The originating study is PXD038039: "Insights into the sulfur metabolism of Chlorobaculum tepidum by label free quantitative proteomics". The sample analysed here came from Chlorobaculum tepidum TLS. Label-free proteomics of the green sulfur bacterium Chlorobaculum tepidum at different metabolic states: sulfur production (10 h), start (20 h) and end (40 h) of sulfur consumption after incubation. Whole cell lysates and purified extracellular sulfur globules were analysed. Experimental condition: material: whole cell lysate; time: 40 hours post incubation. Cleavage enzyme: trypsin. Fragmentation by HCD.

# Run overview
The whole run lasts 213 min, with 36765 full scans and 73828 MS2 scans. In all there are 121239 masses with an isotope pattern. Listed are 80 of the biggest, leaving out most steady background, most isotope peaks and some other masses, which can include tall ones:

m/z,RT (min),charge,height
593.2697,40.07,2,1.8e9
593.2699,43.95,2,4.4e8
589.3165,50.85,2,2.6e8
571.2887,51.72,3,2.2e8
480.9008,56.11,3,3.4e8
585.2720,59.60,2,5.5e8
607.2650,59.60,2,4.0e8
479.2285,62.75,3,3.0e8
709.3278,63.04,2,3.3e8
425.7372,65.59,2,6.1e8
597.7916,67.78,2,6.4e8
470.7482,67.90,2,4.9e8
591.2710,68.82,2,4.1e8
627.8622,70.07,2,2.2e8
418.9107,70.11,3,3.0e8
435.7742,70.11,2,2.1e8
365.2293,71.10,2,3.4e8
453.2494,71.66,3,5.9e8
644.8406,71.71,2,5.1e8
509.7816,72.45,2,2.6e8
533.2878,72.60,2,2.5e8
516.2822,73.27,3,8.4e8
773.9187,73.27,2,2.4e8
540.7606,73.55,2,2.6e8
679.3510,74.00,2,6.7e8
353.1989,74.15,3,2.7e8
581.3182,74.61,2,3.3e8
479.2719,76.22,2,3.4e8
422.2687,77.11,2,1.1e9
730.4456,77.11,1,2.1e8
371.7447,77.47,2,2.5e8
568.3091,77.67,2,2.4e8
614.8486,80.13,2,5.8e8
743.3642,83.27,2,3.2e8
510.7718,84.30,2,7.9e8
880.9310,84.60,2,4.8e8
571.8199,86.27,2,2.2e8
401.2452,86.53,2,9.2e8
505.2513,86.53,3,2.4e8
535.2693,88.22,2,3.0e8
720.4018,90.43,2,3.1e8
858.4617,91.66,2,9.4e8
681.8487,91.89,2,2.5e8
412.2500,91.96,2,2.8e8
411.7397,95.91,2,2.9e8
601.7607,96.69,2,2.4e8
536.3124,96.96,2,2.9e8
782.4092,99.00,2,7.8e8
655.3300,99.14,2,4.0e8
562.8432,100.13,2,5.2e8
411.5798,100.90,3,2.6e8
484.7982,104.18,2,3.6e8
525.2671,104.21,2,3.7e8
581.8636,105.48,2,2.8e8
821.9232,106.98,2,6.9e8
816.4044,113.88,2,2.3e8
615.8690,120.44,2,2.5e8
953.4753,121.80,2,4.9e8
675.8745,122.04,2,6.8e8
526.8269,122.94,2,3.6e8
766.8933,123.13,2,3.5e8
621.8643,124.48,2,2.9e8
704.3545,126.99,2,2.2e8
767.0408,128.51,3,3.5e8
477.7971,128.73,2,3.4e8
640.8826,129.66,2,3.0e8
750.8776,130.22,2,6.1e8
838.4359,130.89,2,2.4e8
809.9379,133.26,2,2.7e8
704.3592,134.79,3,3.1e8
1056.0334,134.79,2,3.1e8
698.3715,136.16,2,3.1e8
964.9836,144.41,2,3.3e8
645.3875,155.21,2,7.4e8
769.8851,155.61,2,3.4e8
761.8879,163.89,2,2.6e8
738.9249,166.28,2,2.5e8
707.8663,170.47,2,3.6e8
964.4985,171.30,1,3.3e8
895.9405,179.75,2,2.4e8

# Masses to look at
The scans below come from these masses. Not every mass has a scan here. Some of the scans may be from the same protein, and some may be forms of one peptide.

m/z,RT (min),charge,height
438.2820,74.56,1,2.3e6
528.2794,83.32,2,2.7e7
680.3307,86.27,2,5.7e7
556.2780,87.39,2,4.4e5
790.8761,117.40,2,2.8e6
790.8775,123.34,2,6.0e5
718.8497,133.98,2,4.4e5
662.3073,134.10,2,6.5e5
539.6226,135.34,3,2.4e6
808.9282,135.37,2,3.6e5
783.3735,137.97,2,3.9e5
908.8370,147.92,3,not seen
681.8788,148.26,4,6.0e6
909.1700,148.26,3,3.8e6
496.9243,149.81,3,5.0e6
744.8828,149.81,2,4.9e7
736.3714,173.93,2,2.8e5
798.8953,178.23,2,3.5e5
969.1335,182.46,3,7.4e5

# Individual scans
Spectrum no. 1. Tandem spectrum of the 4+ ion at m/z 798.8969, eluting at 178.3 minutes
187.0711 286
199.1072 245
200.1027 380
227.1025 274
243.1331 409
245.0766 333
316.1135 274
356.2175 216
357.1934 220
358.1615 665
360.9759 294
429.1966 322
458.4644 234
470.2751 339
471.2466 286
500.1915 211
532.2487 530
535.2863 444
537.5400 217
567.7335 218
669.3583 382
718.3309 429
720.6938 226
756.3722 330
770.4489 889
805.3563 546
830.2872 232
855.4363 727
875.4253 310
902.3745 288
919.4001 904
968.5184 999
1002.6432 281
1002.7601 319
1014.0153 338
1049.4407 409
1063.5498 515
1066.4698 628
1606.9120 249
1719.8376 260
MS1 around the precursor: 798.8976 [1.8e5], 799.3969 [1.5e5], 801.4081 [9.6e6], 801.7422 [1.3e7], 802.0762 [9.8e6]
Assigned peaks:
532.2487,y4
718.3309,y5 +W
805.3563,y6 +S
919.4001,y7 +N
1066.4698,y8 +F
535.2863,b5
875.4253,b8 +PEN
1014.0153,b19²⁺
1063.5498,b20²⁺ +V
902.3745,y7-NH3
1049.4407,y8-NH3
Best candidate: TGKTFPENPEEQLRGAISAVFNSWNNER as its M+1 isotope (prob. 90%)
Protein: Pyruvate, phosphate dikinase (ppd, Q8KBV0)

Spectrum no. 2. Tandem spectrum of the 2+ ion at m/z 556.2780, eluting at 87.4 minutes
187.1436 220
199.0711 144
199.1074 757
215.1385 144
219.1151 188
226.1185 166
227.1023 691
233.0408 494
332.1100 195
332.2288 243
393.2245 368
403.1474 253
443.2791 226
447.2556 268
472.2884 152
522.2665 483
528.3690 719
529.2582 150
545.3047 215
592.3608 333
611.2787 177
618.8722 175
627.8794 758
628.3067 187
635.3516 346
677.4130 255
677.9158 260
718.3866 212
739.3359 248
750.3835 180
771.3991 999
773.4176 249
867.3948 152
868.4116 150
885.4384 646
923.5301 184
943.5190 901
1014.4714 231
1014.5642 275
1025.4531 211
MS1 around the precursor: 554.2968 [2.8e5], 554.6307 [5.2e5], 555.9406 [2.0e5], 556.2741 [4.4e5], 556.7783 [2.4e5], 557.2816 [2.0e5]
Assigned peaks:
545.3047,y4
771.3991,y6 +PE
885.4384,y7 +N
1014.4714,y8 +E
227.1023,b2 +PE
868.4116,y7-NH3
199.1074,a2
Best candidate: PENPEEQLR (prob. 90%)
Protein: Pyruvate, phosphate dikinase (ppd, Q8KBV0)

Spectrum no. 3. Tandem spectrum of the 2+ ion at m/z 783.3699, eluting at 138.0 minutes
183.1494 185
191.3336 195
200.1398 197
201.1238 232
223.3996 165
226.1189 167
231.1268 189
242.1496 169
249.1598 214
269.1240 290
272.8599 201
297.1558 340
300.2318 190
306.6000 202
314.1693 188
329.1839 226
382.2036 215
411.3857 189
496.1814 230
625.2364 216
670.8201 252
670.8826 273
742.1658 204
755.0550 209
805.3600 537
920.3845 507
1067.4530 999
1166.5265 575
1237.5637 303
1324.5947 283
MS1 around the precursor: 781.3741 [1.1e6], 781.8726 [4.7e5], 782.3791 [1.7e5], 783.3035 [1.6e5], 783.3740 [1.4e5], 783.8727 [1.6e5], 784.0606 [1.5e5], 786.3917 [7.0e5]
Assigned peaks:
805.3600,y6
920.3845,y7 +N[+0.9840]
1067.4530,y8 +F
1166.5265,y9 +V
1237.5637,y10 +A
1324.5947,y11 +S
242.1496,b3 +GAI
329.1839,b4 +S
382.2036,b5-H2O
201.1238,IS internal
Best candidate: GAISAVFN[+0.9840]SWNNER (prob. 90%)
Protein: Pyruvate, phosphate dikinase (ppd, Q8KBV0)

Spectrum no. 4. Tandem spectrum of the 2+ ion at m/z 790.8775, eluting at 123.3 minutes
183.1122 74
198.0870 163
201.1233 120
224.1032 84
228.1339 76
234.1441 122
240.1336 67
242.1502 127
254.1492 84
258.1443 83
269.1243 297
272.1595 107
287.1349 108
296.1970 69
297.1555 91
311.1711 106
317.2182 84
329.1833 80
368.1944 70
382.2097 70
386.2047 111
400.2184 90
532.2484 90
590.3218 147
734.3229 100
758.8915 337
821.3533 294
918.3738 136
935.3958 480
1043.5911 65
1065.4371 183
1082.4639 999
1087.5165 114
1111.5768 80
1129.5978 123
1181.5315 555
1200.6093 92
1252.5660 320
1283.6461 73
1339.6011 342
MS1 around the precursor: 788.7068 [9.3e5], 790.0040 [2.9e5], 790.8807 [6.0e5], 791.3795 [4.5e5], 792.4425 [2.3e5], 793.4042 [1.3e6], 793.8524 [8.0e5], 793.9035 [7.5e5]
Against scan 3, this peptide measures about 15.02 Da heavier. Shared peaks include scan 3's b3 and b4. Moved by the same mass: that scan's y7 to 935.3958, y8 to 1082.4639, y9 to 1181.5315, y10 to 1252.5660, y11 to 1339.6011.
Assigned peaks:
532.2484,y4
734.3229,y5 +W[+15.9949]
821.3533,y6 +S
935.3958,y7 +N
1082.4639,y8 +F
1181.5315,y9 +V
1252.5660,y10 +A
1339.6011,y11 +S
242.1502,b3 +GAI
329.1833,b4 +S
400.2184,b5 +A
287.1349,y2-NH3
918.3738,y7-NH3
1065.4371,y8-NH3
311.1711,b4-H2O
382.2097,b5-H2O
183.1122,IS-H2O internal
201.1233,IS internal
240.1336,SAV-H2O internal
254.1492,AIS-H2O internal
258.1443,SAV internal
272.1595,AIS internal
Best candidate: GAISAVFNSW[+15.9949]NNER (prob. 90%)
Protein: Pyruvate, phosphate dikinase (ppd, Q8KBV0)

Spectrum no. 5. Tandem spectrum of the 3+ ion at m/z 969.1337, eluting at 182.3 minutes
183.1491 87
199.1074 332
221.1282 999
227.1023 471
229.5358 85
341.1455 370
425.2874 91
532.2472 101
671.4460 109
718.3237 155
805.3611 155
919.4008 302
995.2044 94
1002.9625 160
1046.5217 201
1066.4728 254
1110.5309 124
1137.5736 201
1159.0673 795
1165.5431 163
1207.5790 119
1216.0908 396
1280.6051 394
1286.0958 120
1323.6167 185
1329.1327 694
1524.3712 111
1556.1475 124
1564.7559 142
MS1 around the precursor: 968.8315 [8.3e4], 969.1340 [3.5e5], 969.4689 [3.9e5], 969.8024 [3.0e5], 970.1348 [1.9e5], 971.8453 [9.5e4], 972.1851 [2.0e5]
Assigned peaks:
532.2472,y4
718.3237,y5 +W
805.3611,y6 +S
919.4008,y7 +N
1066.4728,y8 +F
1165.5431,y9 +V
1323.6167,y11 +SA
1564.7559,y14 +GAI
1110.5309,y19²⁺
1159.0673,y20²⁺ +P
1216.0908,y21²⁺ +N
1280.6051,y22²⁺ +E
1329.1327,y23²⁺ +P
1207.5790,y21-NH3²⁺
221.1282,a2
199.1074,PE-CO internal
227.1023,PE internal
341.1455,PEN internal
Best candidate: TFPENPEEQLRGAISAVFNSWNNER (prob. 99%)
Protein: Pyruvate, phosphate dikinase (ppd, Q8KBV0)

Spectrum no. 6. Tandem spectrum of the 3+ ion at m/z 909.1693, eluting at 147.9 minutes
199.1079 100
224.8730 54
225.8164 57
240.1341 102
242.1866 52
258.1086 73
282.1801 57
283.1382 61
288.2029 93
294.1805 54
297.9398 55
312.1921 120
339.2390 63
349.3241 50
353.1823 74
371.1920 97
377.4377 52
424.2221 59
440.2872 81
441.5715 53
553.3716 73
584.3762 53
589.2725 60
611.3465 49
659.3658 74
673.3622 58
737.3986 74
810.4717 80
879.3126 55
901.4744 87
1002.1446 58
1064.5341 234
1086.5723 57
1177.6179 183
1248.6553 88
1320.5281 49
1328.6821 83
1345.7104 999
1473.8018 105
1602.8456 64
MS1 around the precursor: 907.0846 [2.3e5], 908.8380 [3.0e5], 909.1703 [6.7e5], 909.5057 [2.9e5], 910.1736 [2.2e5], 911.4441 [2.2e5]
Assigned peaks:
288.2029,y2 +IR
659.3658,y5 +LEE
901.4744,y7 +NQ
1064.5341,y8 +Y
1177.6179,y9 +I
1248.6553,y10 +A
1345.7104,y11 +P
673.3622,y11²⁺
1473.8018,y12 +K
737.3986,y12²⁺
1602.8456,y13 +E
1086.5723,y18²⁺
199.1079,b2 +TP
312.1921,b3 +L
440.2872,b4 +K
553.3716,b5 +I
810.4717,b7 +EQ
1328.6821,y11-NH3
294.1805,b3-H2O
242.1866,LK internal
258.1086,EQ internal
282.1801,PAI internal
339.2390,PLK internal
353.1823,IEQ-H2O internal
371.1920,IEQ internal
Best candidate: TPLKIEQLAQEKPAIYNQLEEIR as its M+1 isotope (prob. 99%)
Protein: Pyruvate, phosphate dikinase (ppd, Q8KBV0)

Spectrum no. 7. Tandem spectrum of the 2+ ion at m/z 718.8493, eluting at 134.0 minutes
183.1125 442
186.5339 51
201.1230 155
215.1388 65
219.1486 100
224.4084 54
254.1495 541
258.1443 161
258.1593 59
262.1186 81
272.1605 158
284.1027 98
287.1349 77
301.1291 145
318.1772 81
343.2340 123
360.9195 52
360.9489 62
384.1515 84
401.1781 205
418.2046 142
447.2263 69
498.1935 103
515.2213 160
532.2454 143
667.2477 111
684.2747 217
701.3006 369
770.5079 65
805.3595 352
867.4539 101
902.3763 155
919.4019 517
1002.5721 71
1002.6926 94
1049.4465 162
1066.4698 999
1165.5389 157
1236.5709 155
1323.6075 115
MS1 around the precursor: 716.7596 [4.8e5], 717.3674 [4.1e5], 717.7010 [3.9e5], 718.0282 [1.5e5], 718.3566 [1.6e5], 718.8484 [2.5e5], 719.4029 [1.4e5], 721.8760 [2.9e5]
Compared with scan 5, this peptide measures about 1468.70 Da lighter. Shared peaks include scan 5's y4, y6, y7, y8, y9 and y11.
Assigned peaks:
418.2046,y3 +NER
532.2454,y4 +N
805.3595,y6 +SW
919.4019,y7 +N
1066.4698,y8 +F
1165.5389,y9 +V
1236.5709,y10 +A
1323.6075,y11 +S
201.1230,b2 +IS
272.1605,b3 +A
287.1349,y2-NH3
401.1781,y3-NH3
515.2213,y4-NH3
701.3006,y5-NH3
902.3763,y7-NH3
1049.4465,y8-NH3
183.1125,b2-H2O
254.1495,b3-H2O
258.1443,SAV internal
262.1186,FN internal
301.1291,WN internal
Best candidate: ISAVFNSWNNER (prob. 99%)
Protein: Pyruvate, phosphate dikinase (ppd, Q8KBV0)

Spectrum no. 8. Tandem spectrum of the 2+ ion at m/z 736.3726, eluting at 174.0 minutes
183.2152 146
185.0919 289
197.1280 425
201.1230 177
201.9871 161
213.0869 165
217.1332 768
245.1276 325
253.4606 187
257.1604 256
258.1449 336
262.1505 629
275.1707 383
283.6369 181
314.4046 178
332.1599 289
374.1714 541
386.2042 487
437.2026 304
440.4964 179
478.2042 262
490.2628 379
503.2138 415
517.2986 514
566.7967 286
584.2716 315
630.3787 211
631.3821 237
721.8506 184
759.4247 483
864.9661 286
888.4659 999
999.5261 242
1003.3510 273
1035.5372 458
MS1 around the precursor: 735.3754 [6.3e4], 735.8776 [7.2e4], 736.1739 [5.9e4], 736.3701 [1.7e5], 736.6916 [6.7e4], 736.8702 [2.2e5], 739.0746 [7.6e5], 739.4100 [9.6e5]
Assigned peaks:
275.1707,y2 +QK
517.2986,y4 +LE
630.3787,y5 +I
759.4247,y6 +E
888.4659,y7 +E
1035.5372,y8 +F
566.7967,y9²⁺ +P
437.2026,b4
584.2716,b5 +F
257.1604,y2-H2O
258.1449,y2-NH3
386.2042,y3-H2O
197.1280,a2
185.0919,DP-CO internal
213.0869,DP internal
217.1332,PF-CO internal
245.1276,PF internal
374.1714,PFE internal
503.2138,PFEE internal
Best candidate: [-17.0265]-QIDPFEEILEQK (prob. 99%)
Protein: Pyruvate, phosphate dikinase (ppd, Q8KBV0)

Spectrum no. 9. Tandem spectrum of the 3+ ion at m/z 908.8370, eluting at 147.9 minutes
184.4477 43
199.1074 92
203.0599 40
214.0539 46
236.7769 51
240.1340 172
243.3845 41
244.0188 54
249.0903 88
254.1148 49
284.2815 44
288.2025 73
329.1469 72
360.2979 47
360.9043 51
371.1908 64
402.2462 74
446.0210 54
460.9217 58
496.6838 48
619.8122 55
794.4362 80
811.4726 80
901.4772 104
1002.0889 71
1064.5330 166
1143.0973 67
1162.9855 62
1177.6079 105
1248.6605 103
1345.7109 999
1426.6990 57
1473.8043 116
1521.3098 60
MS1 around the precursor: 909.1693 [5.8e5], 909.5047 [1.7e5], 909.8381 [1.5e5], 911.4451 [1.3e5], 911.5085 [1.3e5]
Assigned peaks:
288.2025,y2 +IR
901.4772,y7
1064.5330,y8 +Y
1177.6079,y9 +I
1248.6605,y10 +A
1345.7109,y11 +P
1473.8043,y12 +K
1143.0973,y19²⁺
199.1074,b2 +TP
329.1469,AQE internal
371.1908,IEQ internal
Best candidate: TPLKIEQLAQEKPAIYNQLEEIR (prob. 90%)
Protein: Pyruvate, phosphate dikinase (ppd, Q8KBV0)

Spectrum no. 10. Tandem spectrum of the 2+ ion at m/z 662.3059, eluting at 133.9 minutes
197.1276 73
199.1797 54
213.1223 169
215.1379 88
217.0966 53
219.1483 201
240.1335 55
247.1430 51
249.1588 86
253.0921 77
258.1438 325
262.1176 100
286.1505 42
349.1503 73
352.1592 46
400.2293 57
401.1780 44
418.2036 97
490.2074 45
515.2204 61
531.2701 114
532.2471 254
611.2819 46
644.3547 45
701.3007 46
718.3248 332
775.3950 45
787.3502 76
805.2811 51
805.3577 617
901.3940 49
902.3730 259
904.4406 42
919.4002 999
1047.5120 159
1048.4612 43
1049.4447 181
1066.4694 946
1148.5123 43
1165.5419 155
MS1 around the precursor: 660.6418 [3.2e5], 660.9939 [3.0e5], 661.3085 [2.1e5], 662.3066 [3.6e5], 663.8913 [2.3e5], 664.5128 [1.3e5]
Compared with scan 7, the neutral mass is about 113.09 Da lighter. The peaks in common include scan 7's y3, y4, y6, y7, y8 and y9.
Assigned peaks:
418.2036,y3 +NER
532.2471,y4 +N
718.3248,y5 +W
805.3577,y6 +S
919.4002,y7 +N
1066.4694,y8 +F
1165.5419,y9 +V
258.1438,b3 +SAV
286.1505,y2-H2O
401.1780,y3-NH3
515.2204,y4-NH3
701.3007,y5-NH3
787.3502,y6-H2O
901.3940,y7-H2O
902.3730,y7-NH3
1048.4612,y8-H2O
1049.4447,y8-NH3
1148.5123,y9-NH3
240.1335,b3-H2O
219.1483,VF-CO internal
247.1430,VF internal
262.1176,FN internal
349.1503,FNS internal
Best candidate: SAVFNSWNNER (prob. 99%)
Protein: Pyruvate, phosphate dikinase (ppd, Q8KBV0)

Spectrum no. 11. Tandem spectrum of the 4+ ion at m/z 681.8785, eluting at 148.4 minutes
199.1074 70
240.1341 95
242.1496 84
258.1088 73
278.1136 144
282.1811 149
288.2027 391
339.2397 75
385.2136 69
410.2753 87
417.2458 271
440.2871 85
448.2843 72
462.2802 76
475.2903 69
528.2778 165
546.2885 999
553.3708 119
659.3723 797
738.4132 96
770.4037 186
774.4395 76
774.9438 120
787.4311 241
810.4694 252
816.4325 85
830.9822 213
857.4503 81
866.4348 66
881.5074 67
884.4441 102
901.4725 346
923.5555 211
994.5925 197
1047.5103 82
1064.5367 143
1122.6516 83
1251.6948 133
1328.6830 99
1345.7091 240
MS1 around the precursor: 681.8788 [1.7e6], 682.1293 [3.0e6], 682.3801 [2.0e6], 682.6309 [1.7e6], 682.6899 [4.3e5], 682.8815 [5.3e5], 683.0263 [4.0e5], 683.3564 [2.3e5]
Same neutral mass as scan 9, in a different charge state. The peaks in common include scan 9's b2, y2, y7, y8 and y11.
Assigned peaks:
288.2027,y2 +IR
417.2458,y3 +E
546.2885,y4 +E
659.3723,y5 +L
787.4311,y6 +Q
901.4725,y7 +N
1064.5367,y8 +Y
1345.7091,y11 +PAI
199.1074,b2 +TP
440.2871,b4 +LK
553.3708,b5 +I
810.4694,b7 +EQ
923.5555,b8 +L
462.2802,b8²⁺
994.5925,b9 +A
1122.6516,b10 +Q
1251.6948,b11 +E
774.4395,b14²⁺ +KPA
830.9822,b15²⁺ +I
528.2778,y4-H2O
770.4037,y6-NH3
385.2136,y6-H2O²⁺
884.4441,y7-NH3
1047.5103,y8-NH3
1328.6830,y11-NH3
857.4503,y14-NH3²⁺
242.1496,QL internal
258.1088,EQ internal
278.1136,YN internal
282.1811,PAI internal
339.2397,PLK internal
410.2753,KPAI internal
774.9438,b14²⁺+i
Best candidate: TPLKIEQLAQEKPAIYNQLEEIR (prob. 99%)
Protein: Pyruvate, phosphate dikinase (ppd, Q8KBV0)

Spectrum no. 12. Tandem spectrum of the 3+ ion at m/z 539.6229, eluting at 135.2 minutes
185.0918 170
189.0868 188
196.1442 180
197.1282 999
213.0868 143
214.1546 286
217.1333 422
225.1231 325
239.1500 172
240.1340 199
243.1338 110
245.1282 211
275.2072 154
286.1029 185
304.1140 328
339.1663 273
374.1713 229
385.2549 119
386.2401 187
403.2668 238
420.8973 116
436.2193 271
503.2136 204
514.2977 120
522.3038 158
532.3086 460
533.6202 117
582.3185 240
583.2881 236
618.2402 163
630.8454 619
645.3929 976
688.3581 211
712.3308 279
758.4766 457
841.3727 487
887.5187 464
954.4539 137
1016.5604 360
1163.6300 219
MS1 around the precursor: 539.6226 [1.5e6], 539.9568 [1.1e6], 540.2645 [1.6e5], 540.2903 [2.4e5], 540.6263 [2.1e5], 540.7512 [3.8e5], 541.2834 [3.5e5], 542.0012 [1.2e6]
Assigned peaks:
275.2072,y2 +KK
403.2668,y3 +Q
532.3086,y4 +E
645.3929,y5 +L
758.4766,y6 +I
887.5187,y7 +E
1016.5604,y8 +E
1163.6300,y9 +F
582.3185,y9²⁺
630.8454,y10²⁺ +P
420.8973,y10³⁺
688.3581,y11²⁺ +D
385.2549,y3-H2O
386.2401,y3-NH3
514.2977,y4-H2O
225.1231,b2-NH3
339.1663,b3-H2O
436.2193,b4-H2O
583.2881,b5-H2O
712.3308,b6-H2O
841.3727,b7-H2O
954.4539,b8-H2O
214.1546,a2
533.6202,parent-H2O³⁺
185.0918,DP-CO internal
213.0868,DP internal
217.1333,PF-CO internal
243.1338,EI internal
245.1282,PF internal
374.1713,PFE internal
503.2136,PFEE internal
Best candidate: QIDPFEEILEQKK (prob. 99%)
Protein: Pyruvate, phosphate dikinase (ppd, Q8KBV0)

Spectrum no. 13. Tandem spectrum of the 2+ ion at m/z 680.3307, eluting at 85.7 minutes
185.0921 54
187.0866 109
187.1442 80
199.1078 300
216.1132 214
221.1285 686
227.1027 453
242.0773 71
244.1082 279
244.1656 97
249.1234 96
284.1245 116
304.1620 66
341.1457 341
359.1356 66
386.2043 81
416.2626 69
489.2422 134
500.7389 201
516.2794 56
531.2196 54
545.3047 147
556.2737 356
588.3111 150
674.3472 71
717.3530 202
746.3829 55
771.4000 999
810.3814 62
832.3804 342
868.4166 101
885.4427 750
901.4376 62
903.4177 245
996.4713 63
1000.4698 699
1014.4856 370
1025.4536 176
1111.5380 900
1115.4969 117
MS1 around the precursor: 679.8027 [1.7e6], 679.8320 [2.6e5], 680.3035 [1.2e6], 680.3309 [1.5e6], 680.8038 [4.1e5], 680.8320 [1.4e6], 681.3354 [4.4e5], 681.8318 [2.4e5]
Against scan 2, this peptide measures about 248.11 Da heavier. Shared peaks include scan 2's y4, y6, y7 and y8.
Assigned peaks:
416.2626,y3 +QLR
545.3047,y4 +E
674.3472,y5 +E
771.4000,y6 +P
386.2043,y6²⁺
885.4427,y7 +N
1014.4856,y8 +E
1111.5380,y9 +P
556.2737,y9²⁺
249.1234,b2 +TF
868.4166,y7-NH3
996.4713,y8-H2O
221.1285,a2
199.1078,PE-CO internal
227.1027,PE internal
341.1457,PEN internal
Best candidate: TFPENPEEQLR (prob. 99%)
Protein: Pyruvate, phosphate dikinase (ppd, Q8KBV0)

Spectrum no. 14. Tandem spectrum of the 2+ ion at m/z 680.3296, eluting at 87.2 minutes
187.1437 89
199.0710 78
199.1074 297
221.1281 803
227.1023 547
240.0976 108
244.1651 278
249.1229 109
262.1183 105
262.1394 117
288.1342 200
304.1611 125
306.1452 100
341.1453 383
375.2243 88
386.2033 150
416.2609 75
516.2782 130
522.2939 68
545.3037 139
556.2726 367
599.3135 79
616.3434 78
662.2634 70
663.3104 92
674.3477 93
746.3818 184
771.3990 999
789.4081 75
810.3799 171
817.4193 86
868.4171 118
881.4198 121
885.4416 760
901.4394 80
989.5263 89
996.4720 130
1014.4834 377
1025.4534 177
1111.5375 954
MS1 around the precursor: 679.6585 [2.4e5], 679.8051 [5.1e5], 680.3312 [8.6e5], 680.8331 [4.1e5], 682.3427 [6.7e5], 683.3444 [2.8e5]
The same precursor as scan 13, but 2 min later. Shared peaks include that scan's y4, y5, y6, y6²⁺, y7, y8, y9 and y9²⁺.
Assigned peaks:
416.2609,y3 +QLR
545.3037,y4 +E
674.3477,y5 +E
771.3990,y6 +P
386.2033,y6²⁺
885.4416,y7 +N
1014.4834,y8 +E
1111.5375,y9 +P
556.2726,y9²⁺
249.1229,b2 +TF
868.4171,y7-NH3
996.4720,y8-H2O
221.1281,a2
199.1074,PE-CO internal
227.1023,PE internal
341.1453,PEN internal
Best candidate: TFPENPEEQLR (prob. 99%)
Protein: Pyruvate, phosphate dikinase (ppd, Q8KBV0)
Probable second peptide in the scan: ESFNAFM[+15.9949]TGNPK (2+, m/z 679.80): y2 244.1651, y5 516.2782, y6 663.3104, y7 810.3799, y8 881.4198

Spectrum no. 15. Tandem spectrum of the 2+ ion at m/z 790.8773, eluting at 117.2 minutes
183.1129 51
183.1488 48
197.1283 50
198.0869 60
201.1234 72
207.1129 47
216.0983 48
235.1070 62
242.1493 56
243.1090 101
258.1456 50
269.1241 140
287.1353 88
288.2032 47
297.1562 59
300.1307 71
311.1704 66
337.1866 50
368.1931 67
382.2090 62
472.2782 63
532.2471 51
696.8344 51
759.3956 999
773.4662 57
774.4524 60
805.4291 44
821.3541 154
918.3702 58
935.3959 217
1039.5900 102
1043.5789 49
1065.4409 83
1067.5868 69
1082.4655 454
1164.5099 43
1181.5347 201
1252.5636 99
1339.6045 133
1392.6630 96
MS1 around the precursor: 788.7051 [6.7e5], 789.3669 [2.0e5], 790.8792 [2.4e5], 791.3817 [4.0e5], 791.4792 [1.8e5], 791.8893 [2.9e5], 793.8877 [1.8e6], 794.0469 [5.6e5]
Same precursor as scan 4, but 6 min earlier. The peaks in common include scan 4's b3, y4, y6, y7, y8, y9, y10 and y11.
Assigned peaks:
532.2471,y4
821.3541,y6 +SW[+15.9949]
935.3959,y7 +N
1082.4655,y8 +F
1181.5347,y9 +V
1252.5636,y10 +A
1339.6045,y11 +S
242.1493,b3 +GAI
287.1353,y2-NH3
918.3702,y7-NH3
1065.4409,y8-NH3
1164.5099,y9-NH3
311.1704,b4-H2O
382.2090,b5-H2O
183.1129,IS-H2O internal
201.1234,IS internal
258.1456,SAV internal
Best candidate: GAISAVFNSW[+15.9949]NNER (prob. 75%); anything else (prob. 25%)
Protein: Pyruvate, phosphate dikinase (ppd, Q8KBV0), if the peptide is right

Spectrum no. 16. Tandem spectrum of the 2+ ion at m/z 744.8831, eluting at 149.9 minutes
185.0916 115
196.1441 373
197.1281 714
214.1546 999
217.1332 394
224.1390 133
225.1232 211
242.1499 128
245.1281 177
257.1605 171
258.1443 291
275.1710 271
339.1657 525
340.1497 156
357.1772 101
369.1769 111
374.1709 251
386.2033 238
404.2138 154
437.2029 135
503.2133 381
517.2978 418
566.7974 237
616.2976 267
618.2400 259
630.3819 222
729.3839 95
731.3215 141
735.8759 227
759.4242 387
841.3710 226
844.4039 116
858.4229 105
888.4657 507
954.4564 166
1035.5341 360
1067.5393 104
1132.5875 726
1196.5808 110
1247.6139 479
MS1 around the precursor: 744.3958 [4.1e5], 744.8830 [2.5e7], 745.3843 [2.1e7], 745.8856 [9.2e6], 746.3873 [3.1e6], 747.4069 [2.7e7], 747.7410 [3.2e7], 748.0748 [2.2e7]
Against scan 8, the neutral mass is about 17.02 Da heavier. Recurring here: scan 8's y2, y4, y5, y6, y7, y8 and y9²⁺.
Assigned peaks:
275.1710,y2 +QK
404.2138,y3 +E
517.2978,y4 +L
630.3819,y5 +I
759.4242,y6 +E
888.4657,y7 +E
1035.5341,y8 +F
1132.5875,y9 +P
566.7974,y9²⁺
1247.6139,y10 +D
242.1499,b2 +QI
357.1772,b3 +D
257.1605,y2-H2O
258.1443,y2-NH3
386.2033,y3-H2O
224.1390,b2-H2O
225.1232,b2-NH3
339.1657,b3-H2O
340.1497,b3-NH3
437.2029,b4-NH3
841.3710,b7-H2O
954.4564,b8-H2O
1067.5393,b9-H2O
1196.5808,b10-H2O
214.1546,a2
735.8759,parent-H2O²⁺
217.1332,PF-CO internal
245.1281,PF internal
374.1709,PFE internal
503.2133,PFEE internal
616.2976,PFEEI internal
729.3839,PFEEIL internal
Best candidate: QIDPFEEILEQK (prob. 99%)
Protein: Pyruvate, phosphate dikinase (ppd, Q8KBV0)

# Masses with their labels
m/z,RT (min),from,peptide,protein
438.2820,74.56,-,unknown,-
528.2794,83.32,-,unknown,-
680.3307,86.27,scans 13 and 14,TFPENPEEQLR,ppd
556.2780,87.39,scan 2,PENPEEQLR,ppd
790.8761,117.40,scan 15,GAISAVFNSW[+15.9949]NNER (uncertain),"ppd, if the peptide is right"
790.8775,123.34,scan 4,GAISAVFNSW[+15.9949]NNER,ppd
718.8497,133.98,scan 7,ISAVFNSWNNER,ppd
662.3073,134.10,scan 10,SAVFNSWNNER,ppd
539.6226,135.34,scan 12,QIDPFEEILEQKK,ppd
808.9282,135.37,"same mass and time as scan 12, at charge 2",QIDPFEEILEQKK,ppd
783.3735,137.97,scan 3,GAISAVFN[+0.9840]SWNNER,ppd
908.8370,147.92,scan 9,TPLKIEQLAQEKPAIYNQLEEIR,ppd
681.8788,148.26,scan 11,TPLKIEQLAQEKPAIYNQLEEIR,ppd
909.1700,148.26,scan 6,TPLKIEQLAQEKPAIYNQLEEIR as its M+1 isotope,ppd
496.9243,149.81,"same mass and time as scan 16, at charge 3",QIDPFEEILEQK,ppd
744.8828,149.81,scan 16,QIDPFEEILEQK,ppd
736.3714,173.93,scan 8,[-17.0265]-QIDPFEEILEQK,ppd
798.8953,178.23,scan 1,TGKTFPENPEEQLRGAISAVFNSWNNER as its M+1 isotope,ppd
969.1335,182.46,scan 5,TFPENPEEQLRGAISAVFNSWNNER,ppd

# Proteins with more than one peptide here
- Scans 1, 2, 3, 4, 5, 6, 7, 8, 9, 10, 11, 12, 13, 14 and 16: 10 peptides of Pyruvate, phosphate dikinase (ppd, Q8KBV0). These scans cover residues 171-183, 214-241 and 309-331 of its 915 residues. Scan 15 may belong here too.